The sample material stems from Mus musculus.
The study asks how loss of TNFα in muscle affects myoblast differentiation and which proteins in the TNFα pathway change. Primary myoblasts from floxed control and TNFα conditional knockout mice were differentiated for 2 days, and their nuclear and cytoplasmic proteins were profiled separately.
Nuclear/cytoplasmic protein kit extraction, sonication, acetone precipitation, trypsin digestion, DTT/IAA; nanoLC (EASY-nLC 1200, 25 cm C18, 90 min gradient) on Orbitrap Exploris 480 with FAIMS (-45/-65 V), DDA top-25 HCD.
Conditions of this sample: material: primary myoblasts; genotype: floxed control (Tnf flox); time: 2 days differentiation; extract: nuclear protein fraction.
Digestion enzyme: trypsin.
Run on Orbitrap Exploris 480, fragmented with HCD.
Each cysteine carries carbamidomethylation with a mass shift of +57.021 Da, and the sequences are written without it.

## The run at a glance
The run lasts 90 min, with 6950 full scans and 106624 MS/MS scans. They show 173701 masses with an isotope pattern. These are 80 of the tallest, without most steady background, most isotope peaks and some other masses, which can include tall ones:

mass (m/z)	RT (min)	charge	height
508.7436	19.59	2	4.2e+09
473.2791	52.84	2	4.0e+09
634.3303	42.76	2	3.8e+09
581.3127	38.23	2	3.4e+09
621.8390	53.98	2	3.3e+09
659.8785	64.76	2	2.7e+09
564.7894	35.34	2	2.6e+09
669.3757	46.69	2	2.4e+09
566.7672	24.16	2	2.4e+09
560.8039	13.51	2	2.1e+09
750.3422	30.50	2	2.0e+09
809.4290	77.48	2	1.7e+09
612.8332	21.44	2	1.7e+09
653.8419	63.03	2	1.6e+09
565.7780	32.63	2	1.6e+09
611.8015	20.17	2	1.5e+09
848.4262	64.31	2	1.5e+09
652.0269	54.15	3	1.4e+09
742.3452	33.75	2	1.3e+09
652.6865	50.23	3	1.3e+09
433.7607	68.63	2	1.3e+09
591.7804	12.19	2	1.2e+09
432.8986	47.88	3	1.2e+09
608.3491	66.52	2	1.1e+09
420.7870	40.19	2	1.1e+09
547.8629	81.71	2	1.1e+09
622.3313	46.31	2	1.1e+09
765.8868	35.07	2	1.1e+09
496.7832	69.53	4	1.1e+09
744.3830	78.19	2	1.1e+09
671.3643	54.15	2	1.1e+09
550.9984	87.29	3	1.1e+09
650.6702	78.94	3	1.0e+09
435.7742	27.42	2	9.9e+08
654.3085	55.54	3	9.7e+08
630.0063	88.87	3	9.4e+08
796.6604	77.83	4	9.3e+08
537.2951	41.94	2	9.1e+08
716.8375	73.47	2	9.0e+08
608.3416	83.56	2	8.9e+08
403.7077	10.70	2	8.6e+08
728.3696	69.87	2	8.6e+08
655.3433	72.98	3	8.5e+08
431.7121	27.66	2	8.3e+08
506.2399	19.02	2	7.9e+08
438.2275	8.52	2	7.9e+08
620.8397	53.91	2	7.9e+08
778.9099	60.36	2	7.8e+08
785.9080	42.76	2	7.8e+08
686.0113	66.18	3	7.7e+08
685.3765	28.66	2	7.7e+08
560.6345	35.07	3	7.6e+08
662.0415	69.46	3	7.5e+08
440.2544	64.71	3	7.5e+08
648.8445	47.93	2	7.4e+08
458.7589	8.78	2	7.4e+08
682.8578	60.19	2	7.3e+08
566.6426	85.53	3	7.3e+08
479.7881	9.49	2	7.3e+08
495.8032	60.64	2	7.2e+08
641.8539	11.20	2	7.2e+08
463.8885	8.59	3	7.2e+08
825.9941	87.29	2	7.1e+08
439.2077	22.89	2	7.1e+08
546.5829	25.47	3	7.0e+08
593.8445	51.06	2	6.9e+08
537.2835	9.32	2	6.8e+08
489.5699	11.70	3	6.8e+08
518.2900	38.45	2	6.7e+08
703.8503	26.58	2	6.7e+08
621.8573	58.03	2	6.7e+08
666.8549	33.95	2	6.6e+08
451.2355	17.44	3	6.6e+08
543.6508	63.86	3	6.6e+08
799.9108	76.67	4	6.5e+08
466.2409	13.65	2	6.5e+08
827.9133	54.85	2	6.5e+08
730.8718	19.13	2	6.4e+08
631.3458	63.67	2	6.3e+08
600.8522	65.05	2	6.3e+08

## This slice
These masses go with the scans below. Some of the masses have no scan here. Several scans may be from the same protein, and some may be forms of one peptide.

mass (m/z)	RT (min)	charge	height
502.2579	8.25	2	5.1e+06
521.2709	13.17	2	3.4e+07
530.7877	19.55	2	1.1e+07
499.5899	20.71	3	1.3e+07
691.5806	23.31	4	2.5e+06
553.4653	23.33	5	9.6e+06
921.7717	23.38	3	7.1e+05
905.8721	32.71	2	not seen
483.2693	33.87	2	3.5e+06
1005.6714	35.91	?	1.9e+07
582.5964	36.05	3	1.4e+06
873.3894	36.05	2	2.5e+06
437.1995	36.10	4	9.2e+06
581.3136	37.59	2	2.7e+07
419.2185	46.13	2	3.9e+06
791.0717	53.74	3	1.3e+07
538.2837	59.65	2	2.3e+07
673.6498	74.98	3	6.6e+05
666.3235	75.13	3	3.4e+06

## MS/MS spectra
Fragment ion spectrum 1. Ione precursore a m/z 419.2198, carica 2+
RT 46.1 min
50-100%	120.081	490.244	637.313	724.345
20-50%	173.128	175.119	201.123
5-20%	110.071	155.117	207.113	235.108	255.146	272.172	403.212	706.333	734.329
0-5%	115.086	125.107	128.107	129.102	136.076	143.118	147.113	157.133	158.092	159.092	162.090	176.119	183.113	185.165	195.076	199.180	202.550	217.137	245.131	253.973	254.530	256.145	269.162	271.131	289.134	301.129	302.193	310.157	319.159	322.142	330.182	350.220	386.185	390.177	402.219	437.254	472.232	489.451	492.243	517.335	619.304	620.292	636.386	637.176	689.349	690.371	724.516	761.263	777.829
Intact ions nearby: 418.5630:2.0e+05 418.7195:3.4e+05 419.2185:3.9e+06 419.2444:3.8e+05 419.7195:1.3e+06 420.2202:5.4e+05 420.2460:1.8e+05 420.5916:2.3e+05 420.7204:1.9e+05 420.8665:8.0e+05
Match: LSFSMPR - very high, 99%
Source protein: AHNAK nucleoprotein 2 (Ahnak2, A0A7N9VR94)
Fragment annotation: 120.081 is imm(F), 158.092 is y1-NH3+, 173.128 is a2+, 175.119 is y1+, 183.113 is b2-H2O+, 201.123 is b2+, 207.113 is int. SF-CO, 235.108 is int. SF, 255.146 is y2-NH3+, 272.172 is y2+, 310.157 is y5-H2O++, 319.159 is y5++, 322.142 is int. SFS, 330.182 is b3-H2O+, 386.185 is y3-NH3+, 403.212 is y3+, 472.232 is y4-H2O+, 490.244 is y4+, 619.304 is y5-H2O+, 620.292 is y5-NH3+, 637.313 is y5+, 706.333 is y6-H2O+, 724.345 is y6+

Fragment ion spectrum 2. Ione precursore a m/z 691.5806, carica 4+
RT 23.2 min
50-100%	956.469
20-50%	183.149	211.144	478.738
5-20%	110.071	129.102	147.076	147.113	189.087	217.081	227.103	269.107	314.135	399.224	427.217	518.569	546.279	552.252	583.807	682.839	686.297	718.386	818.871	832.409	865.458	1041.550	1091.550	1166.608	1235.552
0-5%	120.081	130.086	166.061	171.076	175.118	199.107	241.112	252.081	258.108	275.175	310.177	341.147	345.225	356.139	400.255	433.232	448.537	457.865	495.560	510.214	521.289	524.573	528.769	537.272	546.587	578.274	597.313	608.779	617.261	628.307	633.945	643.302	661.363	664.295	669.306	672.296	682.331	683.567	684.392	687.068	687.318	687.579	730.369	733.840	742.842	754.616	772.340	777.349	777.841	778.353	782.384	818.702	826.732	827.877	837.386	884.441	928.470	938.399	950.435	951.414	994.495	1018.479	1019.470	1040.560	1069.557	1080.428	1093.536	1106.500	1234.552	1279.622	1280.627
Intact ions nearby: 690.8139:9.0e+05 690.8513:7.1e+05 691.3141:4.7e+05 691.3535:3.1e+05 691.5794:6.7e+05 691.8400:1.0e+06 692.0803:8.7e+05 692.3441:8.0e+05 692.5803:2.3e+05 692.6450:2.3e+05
Match: MHSSTVEHSHTHLSTPEFGTHLYK - very high, 99%
Source protein: AHNAK nucleoprotein 2 (Ahnak2, A0A7N9VR94)
Fragment annotation: 110.071 is imm(H), 120.081 is imm(F), 129.102 is y1-H2O+, 130.086 is y1-NH3+, 147.076 is y2-NH3++, 147.113 is y1+, 241.112 is a2+, 269.107 is b2+, 310.177 is y2+, 356.139 is b3+, 399.224 is int. LSTP, 427.217 is y11+++, 433.232 is y7++, 457.865 is b12+++, 495.560 is b13+++, 524.573 is b14+++, 537.272 is y9-H2O++, 546.279 is y9++, 661.363 is y5+, 686.297 is b12++, 687.068 is parent-H2O++++, 687.318 is parent-NH3++++, 718.386 is y6+, 733.840 is b13-H2O++, 742.842 is b13++, 772.340 is b7+, 777.349 is b14-H2O++, 818.702 is b22+++, 827.877 is b15-H2O++, 832.409 is y22+++, 865.458 is y7+, 884.441 is y15++, 994.495 is y8+, 1091.550 is y9+, 1279.622 is y11+, 1280.627 is y11+ 13C
Likely co-fragmented peptide: SEPIPESNEGPVK/2 at m/z 691.84, with 217.081 is b2+, 314.135 is b3+, 400.255 is y4+, 730.369 is y7+, 956.469 is y9+, 1069.557 is y10+, 1166.608 is y11+

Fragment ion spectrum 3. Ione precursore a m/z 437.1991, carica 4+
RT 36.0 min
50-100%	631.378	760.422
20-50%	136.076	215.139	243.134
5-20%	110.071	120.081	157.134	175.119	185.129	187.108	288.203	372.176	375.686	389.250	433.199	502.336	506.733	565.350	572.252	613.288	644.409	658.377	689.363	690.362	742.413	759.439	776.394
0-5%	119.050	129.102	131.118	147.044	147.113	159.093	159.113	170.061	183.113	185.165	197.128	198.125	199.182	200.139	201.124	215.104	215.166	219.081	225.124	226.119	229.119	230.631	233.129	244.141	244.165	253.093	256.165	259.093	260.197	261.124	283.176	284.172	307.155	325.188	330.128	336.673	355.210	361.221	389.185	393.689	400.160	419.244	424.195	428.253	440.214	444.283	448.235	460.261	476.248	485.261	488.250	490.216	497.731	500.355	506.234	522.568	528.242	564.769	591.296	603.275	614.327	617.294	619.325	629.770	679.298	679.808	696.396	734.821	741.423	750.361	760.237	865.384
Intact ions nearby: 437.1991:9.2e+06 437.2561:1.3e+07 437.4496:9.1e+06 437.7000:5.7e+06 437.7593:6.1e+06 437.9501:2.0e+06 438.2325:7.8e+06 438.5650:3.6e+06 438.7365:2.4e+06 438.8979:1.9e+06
Match: YPQVDMFDHHDSVR - very high, 99%
Source protein: AHNAK nucleoprotein 2 (Ahnak2, A0A7N9VR94)
Fragment annotation: 110.071 is imm(H), 120.081 is imm(F), 136.076 is imm(Y), 175.119 is y1+, 233.129 is a2+, 261.124 is b2+, 307.155 is y5++, 325.188 is int. PQV, 361.221 is y3+, 375.686 is y6++, 389.185 is b3+, 400.160 is int. FDH, 424.195 is y7-H2O++, 433.199 is y7++, 440.214 is int. PQVD, 476.248 is y4+, 488.250 is b4+, 497.731 is y8-H2O++, 506.733 is y8++, 528.242 is y13+++, 572.252 is y9++, 603.275 is b5+, 629.770 is y10++, 679.298 is y11++, 734.821 is y12-NH3++, 750.361 is y6+, 865.384 is y7+

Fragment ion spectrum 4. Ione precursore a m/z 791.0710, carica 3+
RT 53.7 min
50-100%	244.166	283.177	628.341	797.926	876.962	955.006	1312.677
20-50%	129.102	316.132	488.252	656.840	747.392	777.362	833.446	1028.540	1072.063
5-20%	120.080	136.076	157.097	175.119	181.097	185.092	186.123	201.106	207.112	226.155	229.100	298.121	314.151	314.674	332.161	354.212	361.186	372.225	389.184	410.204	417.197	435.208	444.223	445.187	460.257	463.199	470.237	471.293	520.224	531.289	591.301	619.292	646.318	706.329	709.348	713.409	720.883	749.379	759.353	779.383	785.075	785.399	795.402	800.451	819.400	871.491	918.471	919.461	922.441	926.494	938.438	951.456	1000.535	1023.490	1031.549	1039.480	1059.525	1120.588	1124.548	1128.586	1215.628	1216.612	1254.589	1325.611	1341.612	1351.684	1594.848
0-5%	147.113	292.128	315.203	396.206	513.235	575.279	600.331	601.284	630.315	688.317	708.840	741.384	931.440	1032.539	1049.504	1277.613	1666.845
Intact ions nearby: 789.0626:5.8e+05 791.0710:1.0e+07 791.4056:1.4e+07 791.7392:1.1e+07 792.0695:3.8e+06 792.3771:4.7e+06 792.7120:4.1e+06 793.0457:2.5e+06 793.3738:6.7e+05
Match: MPSFGVSAPGKPSQEASLEVGAPK - very high, 99%
Source protein: AHNAK nucleoprotein 2 (Ahnak2, A0A7N9VR94)
Fragment annotation: 120.080 is imm(F), 129.102 is y1-H2O+, 147.113 is y1+, 157.097 is int. GV, 185.092 is int. PS, 186.123 is int. GK, 201.106 is a2+, 226.155 is y2-H2O+, 229.100 is b2+, 244.166 is y2+, 283.177 is int. PGK, 292.128 is int. SFG, 298.121 is b3-H2O+, 314.151 is int. PSF-H2O, 315.203 is y3+, 316.132 is b3+, 332.161 is int. PSF, 354.212 is y4-H2O+, 372.225 is y4+, 389.184 is int. PSFG, 435.208 is a4+, 445.187 is b4-H2O+, 463.199 is b4+, 471.293 is y5+, 488.252 is int. PSFGV, 520.224 is b5+, 575.279 is int. PSFGVS, 591.301 is a6+, 600.331 is y6+, 601.284 is b6-H2O+, 619.292 is b6+, 656.840 is y13++, 688.317 is b7-H2O+, 706.329 is b7+, 720.883 is y14++, 747.392 is y23+++, 759.353 is b8-H2O+, 777.362 is b8+, 785.075 is parent-H2O+++, 785.399 is parent-NH3+++, 797.926 is y16++, 800.451 is y8+, 833.446 is y17++, 871.491 is y9+, 876.962 is y18++, 926.494 is y19++, 931.440 is b10+, 955.006 is y20++, 1000.535 is y10+, 1028.540 is y21++, 1059.525 is b11+, 1072.063 is y22++, 1120.588 is y23++, 1128.586 is y11+, 1215.628 is y12+, 1312.677 is y13+, 1594.848 is y16+
Likely co-fragmented peptide: KDLYANNVMSGGTTMYPGIADR/3 at m/z 792.04, with 175.119 is y1+, 361.186 is y3+, 531.289 is y5+, 628.341 is y6+, 819.400 is b7+, 918.471 is b8+, 922.441 is y8+, 1023.490 is y9+, 1049.504 is b9+, 1124.548 is y10+, 1325.611 is y13+

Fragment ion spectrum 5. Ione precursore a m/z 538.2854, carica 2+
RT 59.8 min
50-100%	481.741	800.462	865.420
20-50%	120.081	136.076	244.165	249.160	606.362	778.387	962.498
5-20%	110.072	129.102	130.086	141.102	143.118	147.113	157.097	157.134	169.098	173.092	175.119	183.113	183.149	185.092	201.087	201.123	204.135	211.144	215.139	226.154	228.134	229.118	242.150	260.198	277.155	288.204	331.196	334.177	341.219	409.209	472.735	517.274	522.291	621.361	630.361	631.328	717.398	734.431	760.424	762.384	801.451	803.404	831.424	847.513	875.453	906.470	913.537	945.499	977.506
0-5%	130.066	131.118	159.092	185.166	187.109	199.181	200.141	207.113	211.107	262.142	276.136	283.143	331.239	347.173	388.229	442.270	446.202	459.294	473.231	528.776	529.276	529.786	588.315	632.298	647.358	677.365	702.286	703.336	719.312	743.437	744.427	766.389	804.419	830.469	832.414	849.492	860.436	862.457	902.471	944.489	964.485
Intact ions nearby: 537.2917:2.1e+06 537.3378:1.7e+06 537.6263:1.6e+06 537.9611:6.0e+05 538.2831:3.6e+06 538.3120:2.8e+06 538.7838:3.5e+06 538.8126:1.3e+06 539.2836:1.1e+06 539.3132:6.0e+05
Match: LPSFNWSPK - very high, 99%
Source protein: AHNAK nucleoprotein 2 (Ahnak2, A0A7N9VR94)
Fragment annotation: 120.081 is imm(F), 129.102 is y1-H2O+, 130.086 is y1-NH3+, 147.113 is y1+, 159.092 is imm(W), 183.149 is a2+, 211.144 is b2+, 226.154 is y2-H2O+, 244.165 is y2+, 331.196 is y3+, 446.202 is int. PSFN, 472.735 is y8-H2O++, 473.231 is y8-NH3++, 481.741 is y8++, 517.274 is y4+, 529.276 is parent-H2O++, 631.328 is y5+, 719.312 is int. PSFNWS, 778.387 is y6+, 865.420 is y7+
Likely co-fragmented peptide: YLGLLENVR/2 at m/z 538.81, with 175.119 is y1+, 277.155 is b2+, 334.177 is b3+, 388.229 is y3+, 630.361 is y5+, 743.437 is y6+, 800.462 is y7+

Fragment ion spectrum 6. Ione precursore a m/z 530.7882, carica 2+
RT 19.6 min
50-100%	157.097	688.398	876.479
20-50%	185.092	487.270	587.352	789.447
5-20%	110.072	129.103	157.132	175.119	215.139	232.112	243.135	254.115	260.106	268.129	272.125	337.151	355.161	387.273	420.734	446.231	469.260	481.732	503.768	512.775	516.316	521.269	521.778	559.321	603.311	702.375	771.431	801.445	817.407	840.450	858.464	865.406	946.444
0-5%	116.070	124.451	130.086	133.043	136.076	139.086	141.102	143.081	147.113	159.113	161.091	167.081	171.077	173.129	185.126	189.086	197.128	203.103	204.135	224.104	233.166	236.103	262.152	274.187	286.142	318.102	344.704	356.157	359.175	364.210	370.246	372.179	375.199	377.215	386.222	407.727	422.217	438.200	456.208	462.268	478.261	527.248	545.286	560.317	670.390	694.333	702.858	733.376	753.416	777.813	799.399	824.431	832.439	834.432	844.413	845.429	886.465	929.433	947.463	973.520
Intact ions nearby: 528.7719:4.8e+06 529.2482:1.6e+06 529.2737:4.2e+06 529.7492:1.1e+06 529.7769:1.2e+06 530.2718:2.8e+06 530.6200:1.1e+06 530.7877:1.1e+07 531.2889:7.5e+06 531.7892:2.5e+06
Match: SPSTTAELVR - very high, 99%
Source protein: AHNAK nucleoprotein 2 (Ahnak2, A0A7N9VR94)
Fragment annotation: 157.097 is a2+, 161.091 is int. ST-CO, 167.081 is b2-H2O+, 171.077 is int. ST-H2O, 175.119 is y1+, 185.092 is b2+, 189.086 is int. ST, 203.103 is int. TT, 215.139 is int. EL-CO, 243.135 is int. EL, 254.115 is b3-H2O+, 268.129 is int. PST-H2O, 272.125 is b3+, 274.187 is y2+, 286.142 is int. PST, 344.704 is y6++, 355.161 is b4-H2O+, 370.246 is y3-NH3+, 386.222 is y7-H2O++, 387.273 is y3+, 456.208 is b5-H2O+, 478.261 is y9-H2O++, 487.270 is y9++, 516.316 is y4+, 521.778 is parent-H2O++, 527.248 is b6-H2O+, 587.352 is y5+, 670.390 is y6-H2O+, 688.398 is y6+, 771.431 is y7-H2O+, 789.447 is y7+, 858.464 is y8-H2O+, 876.479 is y8+
Likely co-fragmented peptide: CVVVGDGAVGK/2 at m/z 530.78, with 147.113 is y1+, 204.135 is y2+, 260.106 is b2+, 359.175 is b3+, 603.311 is y7+, 702.375 is y8+, 801.445 is y9+

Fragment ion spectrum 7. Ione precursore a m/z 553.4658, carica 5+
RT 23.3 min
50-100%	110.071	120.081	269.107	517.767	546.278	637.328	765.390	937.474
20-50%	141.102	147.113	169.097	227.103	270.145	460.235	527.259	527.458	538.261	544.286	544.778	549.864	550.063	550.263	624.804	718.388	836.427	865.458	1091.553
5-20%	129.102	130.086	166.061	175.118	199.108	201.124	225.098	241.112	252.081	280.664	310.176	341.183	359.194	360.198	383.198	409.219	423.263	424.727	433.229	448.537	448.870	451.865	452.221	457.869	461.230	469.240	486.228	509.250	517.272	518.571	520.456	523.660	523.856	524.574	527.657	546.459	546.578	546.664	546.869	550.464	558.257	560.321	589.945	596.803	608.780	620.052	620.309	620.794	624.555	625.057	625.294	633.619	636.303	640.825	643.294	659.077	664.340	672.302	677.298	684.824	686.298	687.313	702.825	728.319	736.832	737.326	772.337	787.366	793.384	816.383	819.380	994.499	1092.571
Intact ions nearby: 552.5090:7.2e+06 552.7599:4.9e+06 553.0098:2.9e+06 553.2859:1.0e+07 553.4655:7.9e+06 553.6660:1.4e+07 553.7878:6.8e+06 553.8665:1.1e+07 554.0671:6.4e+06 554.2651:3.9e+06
Same neutral mass as scan 2, in a different charge state and at about the same time. Shared peaks include scan 2's y1+, y2+, y6+, y7+, y7++, y8+, y9+ and y9++.
Match: MHSSTVEHSHTHLSTPEFGTHLYK - very high, 99%
Source protein: AHNAK nucleoprotein 2 (Ahnak2, A0A7N9VR94)
Fragment annotation: 110.071 is imm(H), 120.081 is imm(F), 129.102 is y1-H2O+, 130.086 is y1-NH3+, 147.113 is y1+, 241.112 is a2+, 269.107 is b2+, 280.664 is y4++, 310.176 is y2+, 423.263 is y3+, 433.229 is y7++, 457.869 is b12+++, 524.574 is b14+++, 527.259 is y23^5, 527.458 is y23^5 13C, 527.657 is y23^5 13C2, 544.286 is y14+++, 546.278 is y9++, 549.864 is parent-H2O^5, 550.063 is parent-NH3^5, 550.263 is parent-NH3^5 13C, 550.464 is parent-NH3^5 13C2, 558.257 is b15+++, 560.321 is y4+, 596.803 is y10++, 633.619 is b17+++, 643.294 is b6+, 677.298 is b12-H2O++, 686.298 is b12++, 718.388 is y6+, 765.390 is y13++, 772.337 is b7+, 865.458 is y7+, 994.499 is y8+, 1091.553 is y9+
Likely co-fragmented peptide: APTAQVESFR/2 at m/z 553.29, with 169.097 is b2+, 175.118 is y1+, 270.145 is b3+, 341.183 is b4+, 409.219 is y3+, 469.240 is b5+, 538.261 is y4+, 637.328 is y5+, 836.427 is y7+, 937.474 is y8+

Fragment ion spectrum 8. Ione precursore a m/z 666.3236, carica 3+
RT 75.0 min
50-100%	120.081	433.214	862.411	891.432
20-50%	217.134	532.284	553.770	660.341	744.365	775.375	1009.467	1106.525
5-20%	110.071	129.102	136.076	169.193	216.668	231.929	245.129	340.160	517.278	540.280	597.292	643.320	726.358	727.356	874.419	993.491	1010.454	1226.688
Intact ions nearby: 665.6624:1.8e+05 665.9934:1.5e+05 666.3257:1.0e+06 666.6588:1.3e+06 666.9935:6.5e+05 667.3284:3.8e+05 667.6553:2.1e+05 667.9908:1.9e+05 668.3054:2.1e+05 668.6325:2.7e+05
Match: TPNQVGFFPFSDQVGNSR - very high, 99%
Source protein: AHNAK nucleoprotein 2 (Ahnak2, A0A7N9VR94)
Fragment annotation: 120.081 is imm(F), 245.129 is y2-NH3+, 340.160 is int. PNQ, 433.214 is y4+, 532.284 is y5+, 540.280 is b5+, 553.770 is y10++, 597.292 is b6+, 643.320 is y6-NH3+, 660.341 is y6+, 726.358 is b7-H2O+, 744.365 is b7+, 775.375 is y7+, 862.411 is y8+, 874.419 is b8-NH3+, 891.432 is b8+, 1009.467 is y9+, 1106.525 is y10+

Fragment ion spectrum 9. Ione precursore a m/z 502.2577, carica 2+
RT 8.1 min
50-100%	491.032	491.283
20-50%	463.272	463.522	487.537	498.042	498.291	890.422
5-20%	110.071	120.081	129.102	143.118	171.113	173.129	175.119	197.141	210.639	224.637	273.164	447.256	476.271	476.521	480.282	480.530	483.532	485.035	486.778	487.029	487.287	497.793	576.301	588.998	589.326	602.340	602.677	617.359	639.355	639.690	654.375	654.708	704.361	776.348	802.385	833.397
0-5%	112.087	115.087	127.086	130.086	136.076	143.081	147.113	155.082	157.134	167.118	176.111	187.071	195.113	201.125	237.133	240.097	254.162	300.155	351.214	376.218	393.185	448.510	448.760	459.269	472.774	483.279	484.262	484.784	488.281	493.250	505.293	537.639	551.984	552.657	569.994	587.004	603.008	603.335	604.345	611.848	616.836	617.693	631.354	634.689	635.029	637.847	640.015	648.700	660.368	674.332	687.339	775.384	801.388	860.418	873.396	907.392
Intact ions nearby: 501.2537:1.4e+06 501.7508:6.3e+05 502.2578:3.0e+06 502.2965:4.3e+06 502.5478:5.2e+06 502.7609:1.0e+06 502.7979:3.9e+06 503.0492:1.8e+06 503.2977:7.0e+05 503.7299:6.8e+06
Match: LGEQEATQK - high, 90%
Source protein: AHNAK nucleoprotein 2 (Ahnak2, A0A7N9VR94)
Fragment annotation: 129.102 is y1-H2O+, 130.086 is y1-NH3+, 143.118 is a2+, 147.113 is y1+, 171.113 is b2+, 300.155 is b3+, 376.218 is y3+, 447.256 is y4+, 493.250 is parent-H2O++, 576.301 is y5+, 687.339 is y6-NH3+, 704.361 is y6+, 833.397 is y7+, 873.396 is y8-NH3+, 890.422 is y8+

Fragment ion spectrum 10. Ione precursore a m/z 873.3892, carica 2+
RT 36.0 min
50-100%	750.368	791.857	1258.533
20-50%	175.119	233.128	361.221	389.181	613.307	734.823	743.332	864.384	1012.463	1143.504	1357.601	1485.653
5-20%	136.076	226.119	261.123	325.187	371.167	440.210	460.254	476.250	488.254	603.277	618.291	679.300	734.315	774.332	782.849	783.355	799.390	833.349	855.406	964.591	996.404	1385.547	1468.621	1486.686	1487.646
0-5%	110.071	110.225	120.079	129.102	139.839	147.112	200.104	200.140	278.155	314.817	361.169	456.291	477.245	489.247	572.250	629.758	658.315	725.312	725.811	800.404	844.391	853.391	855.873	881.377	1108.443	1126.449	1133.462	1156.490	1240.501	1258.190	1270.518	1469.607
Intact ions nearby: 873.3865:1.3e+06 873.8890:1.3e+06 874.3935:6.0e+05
The same neutral mass as scan 3, at another charge and at about the same time. The peaks in common include that scan's b5+, y1+, y3+, y4+, y6+, y9++, y10++ and y11++.
Match: YPQVDMFDHHDSVR - very high, 99%
Source protein: AHNAK nucleoprotein 2 (Ahnak2, A0A7N9VR94)
Fragment annotation: 110.071 is imm(H), 120.079 is imm(F), 136.076 is imm(Y), 175.119 is y1+, 226.119 is int. PQ, 233.128 is a2+, 261.123 is b2+, 325.187 is int. PQV, 361.221 is y3+, 371.167 is b3-H2O+, 389.181 is b3+, 440.210 is int. PQVD, 460.254 is a4+, 476.250 is y4+, 488.254 is b4+, 572.250 is y9++, 603.277 is b5+, 613.307 is y5+, 629.758 is y10++, 679.300 is y11++, 734.315 is b6+, 734.823 is y12-NH3++, 743.332 is y12++, 750.368 is y6+, 782.849 is y13-H2O++, 783.355 is y13-NH3++, 791.857 is y13++, 853.391 is a7+, 864.384 is parent-H2O++, 881.377 is b7+, 996.404 is b8+, 1012.463 is y8+, 1133.462 is b9+, 1143.504 is y9+, 1240.501 is y10-H2O+, 1258.533 is y10+, 1270.518 is b10+, 1357.601 is y11+, 1385.547 is b11+, 1468.621 is y12-NH3+, 1485.653 is y12+

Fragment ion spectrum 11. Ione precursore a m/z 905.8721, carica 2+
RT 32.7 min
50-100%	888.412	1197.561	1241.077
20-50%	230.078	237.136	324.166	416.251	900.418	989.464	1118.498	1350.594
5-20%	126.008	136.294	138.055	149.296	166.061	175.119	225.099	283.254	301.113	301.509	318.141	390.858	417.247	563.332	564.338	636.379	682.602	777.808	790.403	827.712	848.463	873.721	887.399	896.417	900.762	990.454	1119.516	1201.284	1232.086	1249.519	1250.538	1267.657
Match: DNACTMETPEMDPTAK - very high, 99%
Source protein: AHNAK nucleoprotein 2 (Ahnak2, A0A7N9VR94)
Fragment annotation: 230.078 is b2+, 301.113 is b3+, 416.251 is y4+, 888.412 is y8+, 989.464 is y9+, 1118.498 is y10+, 1249.519 is y11+, 1350.594 is y12+

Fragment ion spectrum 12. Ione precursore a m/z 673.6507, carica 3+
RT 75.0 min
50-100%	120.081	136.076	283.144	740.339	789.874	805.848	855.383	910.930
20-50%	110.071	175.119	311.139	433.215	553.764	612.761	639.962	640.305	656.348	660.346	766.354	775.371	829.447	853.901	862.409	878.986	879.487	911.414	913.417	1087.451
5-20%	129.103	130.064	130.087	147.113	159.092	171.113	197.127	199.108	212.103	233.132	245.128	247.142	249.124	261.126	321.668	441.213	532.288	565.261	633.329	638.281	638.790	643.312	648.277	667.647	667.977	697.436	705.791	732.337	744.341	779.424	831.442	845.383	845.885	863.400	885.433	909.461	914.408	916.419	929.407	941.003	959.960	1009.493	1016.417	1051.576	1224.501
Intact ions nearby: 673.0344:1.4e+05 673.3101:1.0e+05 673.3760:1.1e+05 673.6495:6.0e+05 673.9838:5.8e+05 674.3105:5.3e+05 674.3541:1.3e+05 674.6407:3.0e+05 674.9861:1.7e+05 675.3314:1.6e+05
Match: none found

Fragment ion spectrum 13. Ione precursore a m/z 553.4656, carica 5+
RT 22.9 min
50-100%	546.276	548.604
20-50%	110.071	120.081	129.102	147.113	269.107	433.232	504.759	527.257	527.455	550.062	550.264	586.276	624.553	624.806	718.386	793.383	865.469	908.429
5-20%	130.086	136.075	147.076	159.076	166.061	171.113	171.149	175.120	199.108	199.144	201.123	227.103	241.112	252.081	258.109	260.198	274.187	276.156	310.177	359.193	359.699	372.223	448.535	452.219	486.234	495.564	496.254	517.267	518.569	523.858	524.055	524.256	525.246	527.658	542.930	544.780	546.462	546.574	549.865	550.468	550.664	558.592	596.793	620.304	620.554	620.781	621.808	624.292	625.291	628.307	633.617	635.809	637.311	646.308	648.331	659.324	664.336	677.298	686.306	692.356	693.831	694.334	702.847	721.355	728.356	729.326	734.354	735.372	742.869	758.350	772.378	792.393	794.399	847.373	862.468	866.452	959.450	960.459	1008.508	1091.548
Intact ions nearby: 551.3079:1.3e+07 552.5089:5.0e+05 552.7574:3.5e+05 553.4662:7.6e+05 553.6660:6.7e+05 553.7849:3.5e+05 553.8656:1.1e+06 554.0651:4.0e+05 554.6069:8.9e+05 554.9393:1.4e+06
The same precursor as scan 7 and at about the same time. Recurring here: that scan's y2+, y6+, y7+, y7++, y9+, y9++, y10++ and y23^5.
Match: MHSSTVEHSHTHLSTPEFGTHLYK - high, 90%
Source protein: AHNAK nucleoprotein 2 (Ahnak2, A0A7N9VR94)
Fragment annotation: 110.071 is imm(H), 120.081 is imm(F), 129.102 is y1-H2O+, 130.086 is y1-NH3+, 136.075 is imm(Y), 147.076 is y2-NH3++, 147.113 is y1+, 241.112 is a2+, 269.107 is b2+, 310.177 is y2+, 359.699 is y6++, 433.232 is y7++, 495.564 is b13+++, 527.257 is y23^5, 527.455 is y23^5 13C, 527.658 is y23^5 13C2, 546.276 is y9++, 549.865 is parent-H2O^5, 550.062 is parent-NH3^5, 550.264 is parent-NH3^5 13C, 550.468 is parent-NH3^5 13C2, 550.664 is parent-NH3^5 13C3, 596.793 is y10++, 633.617 is b17+++, 677.298 is b12-H2O++, 686.306 is b12++, 718.386 is y6+, 865.469 is y7+, 1091.548 is y9+

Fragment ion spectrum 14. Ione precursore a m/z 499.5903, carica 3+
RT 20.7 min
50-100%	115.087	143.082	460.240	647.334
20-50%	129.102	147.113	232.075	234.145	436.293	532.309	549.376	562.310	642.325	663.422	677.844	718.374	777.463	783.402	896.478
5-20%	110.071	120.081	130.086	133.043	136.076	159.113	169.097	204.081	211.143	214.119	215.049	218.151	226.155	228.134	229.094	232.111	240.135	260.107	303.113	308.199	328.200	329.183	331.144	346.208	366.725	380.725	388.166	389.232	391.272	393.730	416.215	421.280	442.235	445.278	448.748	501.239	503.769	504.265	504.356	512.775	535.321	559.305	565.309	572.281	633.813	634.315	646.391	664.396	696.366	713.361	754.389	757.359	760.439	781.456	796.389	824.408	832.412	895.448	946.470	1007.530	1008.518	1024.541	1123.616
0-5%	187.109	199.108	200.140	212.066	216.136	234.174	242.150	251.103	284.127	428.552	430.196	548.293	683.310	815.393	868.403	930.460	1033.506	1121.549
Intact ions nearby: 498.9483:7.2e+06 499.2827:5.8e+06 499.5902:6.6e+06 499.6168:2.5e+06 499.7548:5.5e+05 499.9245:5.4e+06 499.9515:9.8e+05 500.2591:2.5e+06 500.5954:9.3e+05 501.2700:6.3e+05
Match: AAACVQLSHVPESK - very high, 99%
Source protein: AHNAK nucleoprotein 2 (Ahnak2, A0A7N9VR94)
Fragment annotation: 110.071 is imm(H), 115.087 is a2+, 129.102 is y1-H2O+, 130.086 is y1-NH3+, 133.043 is imm(C(cam)), 143.082 is b2+, 147.113 is y1+, 200.140 is int. VQ-CO, 204.081 is int. AC-CO, 214.119 is b3+, 216.136 is y2-H2O+, 228.134 is int. VQ, 232.075 is int. AC, 232.111 is int. CV-CO, 234.145 is y2+, 242.150 is int. QL, 260.107 is int. CV, 303.113 is int. AAC, 329.183 is int. QLS, 331.144 is int. ACV, 388.166 is int. CVQ, 428.552 is y11+++, 442.235 is y4-H2O+, 448.748 is y8++, 460.240 is y4+, 503.769 is y9-H2O++, 504.265 is y9-NH3++, 512.775 is y9++, 559.305 is y5+, 562.310 is y10++, 633.813 is y11-NH3++, 634.315 is y11-NH3++ 13C, 642.325 is y11++, 677.844 is y12++, 696.366 is y6+, 713.361 is y13++, 783.402 is y7+, 896.478 is y8+, 1024.541 is y9+, 1123.616 is y10+
Likely co-fragmented peptide: KPPLLNNADSVQAK/3 at m/z 498.95, with 218.151 is y2+, 226.155 is b2+, 346.208 is y3+, 436.293 is b4+, 445.278 is y4+, 532.309 is y5+, 549.376 is b5+, 647.334 is y6+, 663.422 is b6+, 718.374 is y7+, 777.463 is b7+, 832.412 is y8+

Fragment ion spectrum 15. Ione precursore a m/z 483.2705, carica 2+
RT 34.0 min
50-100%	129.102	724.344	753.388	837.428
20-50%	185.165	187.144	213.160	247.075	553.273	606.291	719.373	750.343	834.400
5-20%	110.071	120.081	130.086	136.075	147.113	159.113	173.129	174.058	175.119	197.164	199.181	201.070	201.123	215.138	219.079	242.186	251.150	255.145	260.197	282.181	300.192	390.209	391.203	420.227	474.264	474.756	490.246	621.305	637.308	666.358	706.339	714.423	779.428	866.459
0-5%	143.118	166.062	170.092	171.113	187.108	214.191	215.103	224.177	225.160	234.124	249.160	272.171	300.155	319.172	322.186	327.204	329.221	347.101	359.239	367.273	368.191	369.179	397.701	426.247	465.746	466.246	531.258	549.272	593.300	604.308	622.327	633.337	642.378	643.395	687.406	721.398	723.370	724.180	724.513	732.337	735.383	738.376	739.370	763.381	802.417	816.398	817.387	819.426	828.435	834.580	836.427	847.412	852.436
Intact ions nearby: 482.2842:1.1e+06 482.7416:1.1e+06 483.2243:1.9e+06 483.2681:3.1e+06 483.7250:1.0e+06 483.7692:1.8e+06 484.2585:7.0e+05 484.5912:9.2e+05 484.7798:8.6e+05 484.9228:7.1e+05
Relative to scan 1, this peptide measures about 128.10 Da heavier. The peaks in common include that scan's y1+, y2+, y4+, y5+ and y6+. Moved by the same mass: that scan's b2+ to 329.221 (b3+ here).
Match: KLSFSMPR - high, 90%
Source protein: AHNAK nucleoprotein 2 (Ahnak2, A0A7N9VR94)
Fragment annotation: 120.081 is imm(F), 175.119 is y1+, 214.191 is a2+, 224.177 is b2-H2O+, 225.160 is b2-NH3+, 242.186 is b2+, 255.145 is y2-NH3+, 272.171 is y2+, 329.221 is b3+, 474.264 is parent-H2O++, 474.756 is parent-NH3++, 490.246 is y4+, 637.308 is y5+, 706.339 is y6-H2O+, 724.344 is y6+, 837.428 is y7+

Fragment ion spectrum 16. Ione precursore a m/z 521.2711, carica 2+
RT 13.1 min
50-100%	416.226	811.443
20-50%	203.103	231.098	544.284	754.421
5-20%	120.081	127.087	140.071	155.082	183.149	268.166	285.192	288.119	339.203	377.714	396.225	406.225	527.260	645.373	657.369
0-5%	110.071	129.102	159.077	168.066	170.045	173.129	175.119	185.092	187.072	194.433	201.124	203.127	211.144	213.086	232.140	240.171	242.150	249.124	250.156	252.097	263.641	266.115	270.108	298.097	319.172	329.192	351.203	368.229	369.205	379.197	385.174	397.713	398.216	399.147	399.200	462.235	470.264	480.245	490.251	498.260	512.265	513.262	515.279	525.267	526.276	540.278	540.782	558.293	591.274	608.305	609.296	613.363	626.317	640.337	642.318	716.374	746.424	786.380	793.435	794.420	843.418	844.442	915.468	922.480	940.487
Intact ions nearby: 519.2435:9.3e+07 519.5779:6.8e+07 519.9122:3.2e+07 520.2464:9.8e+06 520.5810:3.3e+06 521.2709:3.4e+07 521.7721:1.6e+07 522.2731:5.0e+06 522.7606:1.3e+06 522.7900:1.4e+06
Match: TEGPLQPSGR - very high, 99%
Source protein: AHNAK nucleoprotein 2 (Ahnak2, A0A7N9VR94)
Fragment annotation: 127.087 is int. GP-CO, 155.082 is int. GP, 159.077 is int. EG-CO, 175.119 is y1+, 183.149 is int. PL-CO, 185.092 is int. PS, 187.072 is int. EG, 203.103 is a2+, 211.144 is int. PL, 213.086 is b2-H2O+, 231.098 is b2+, 232.140 is y2+, 242.150 is int. LQ, 263.641 is y5-H2O++, 268.166 is int. GPL, 270.108 is b3-H2O+, 288.119 is b3+, 319.172 is y3+, 339.203 is int. PLQ, 369.205 is y7-NH3++, 377.714 is y7++, 385.174 is b4+, 396.225 is int. GPLQ, 397.713 is y8-NH3++, 398.216 is y4-H2O+, 399.200 is y4-NH3+, 406.225 is y8++, 416.226 is y4+, 462.235 is y9-NH3++, 470.264 is a5+, 480.245 is b5-H2O+, 498.260 is b5+, 512.265 is parent-H2O++, 526.276 is y5-H2O+, 527.260 is y5-NH3+, 544.284 is y5+, 608.305 is b6-H2O+, 626.317 is b6+, 640.337 is y6-NH3+, 657.369 is y6+, 754.421 is y7+, 793.435 is y8-H2O+, 794.420 is y8-NH3+, 811.443 is y8+, 922.480 is y9-H2O+, 940.487 is y9+

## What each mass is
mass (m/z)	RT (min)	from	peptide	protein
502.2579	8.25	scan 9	LGEQEATQK	Ahnak2
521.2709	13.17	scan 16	TEGPLQPSGR	Ahnak2
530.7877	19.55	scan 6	SPSTTAELVR	Ahnak2
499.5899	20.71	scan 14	AAACVQLSHVPESK	Ahnak2
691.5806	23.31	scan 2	MHSSTVEHSHTHLSTPEFGTHLYK	Ahnak2
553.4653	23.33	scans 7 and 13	MHSSTVEHSHTHLSTPEFGTHLYK	Ahnak2
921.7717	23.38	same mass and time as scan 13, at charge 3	MHSSTVEHSHTHLSTPEFGTHLYK	Ahnak2
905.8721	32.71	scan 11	DNACTMETPEMDPTAK	Ahnak2
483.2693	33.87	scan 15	KLSFSMPR	Ahnak2
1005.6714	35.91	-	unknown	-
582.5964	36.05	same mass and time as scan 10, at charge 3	YPQVDMFDHHDSVR	Ahnak2
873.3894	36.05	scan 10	YPQVDMFDHHDSVR	Ahnak2
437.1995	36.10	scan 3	YPQVDMFDHHDSVR	Ahnak2
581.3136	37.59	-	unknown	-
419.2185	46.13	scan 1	LSFSMPR	Ahnak2
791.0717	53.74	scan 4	MPSFGVSAPGKPSQEASLEVGAPK	Ahnak2
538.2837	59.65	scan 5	LPSFNWSPK	Ahnak2
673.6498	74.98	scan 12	unknown	-
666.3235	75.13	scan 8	TPNQVGFFPFSDQVGNSR	Ahnak2

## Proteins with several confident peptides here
- Scans 1, 2, 3, 4, 5, 6, 7, 8, 9, 10, 11, 13, 14, 15 and 16: 12 peptides of AHNAK nucleoprotein 2 (Ahnak2, A0A7N9VR94). These scans cover residues 1711-1734, 2523-2554, 2700-2708, 2764-2771, 2832-2841, 2879-2888, 2891-2906, 2938-2946, 2962-2975 and 3014-3037 of its 3501 residues.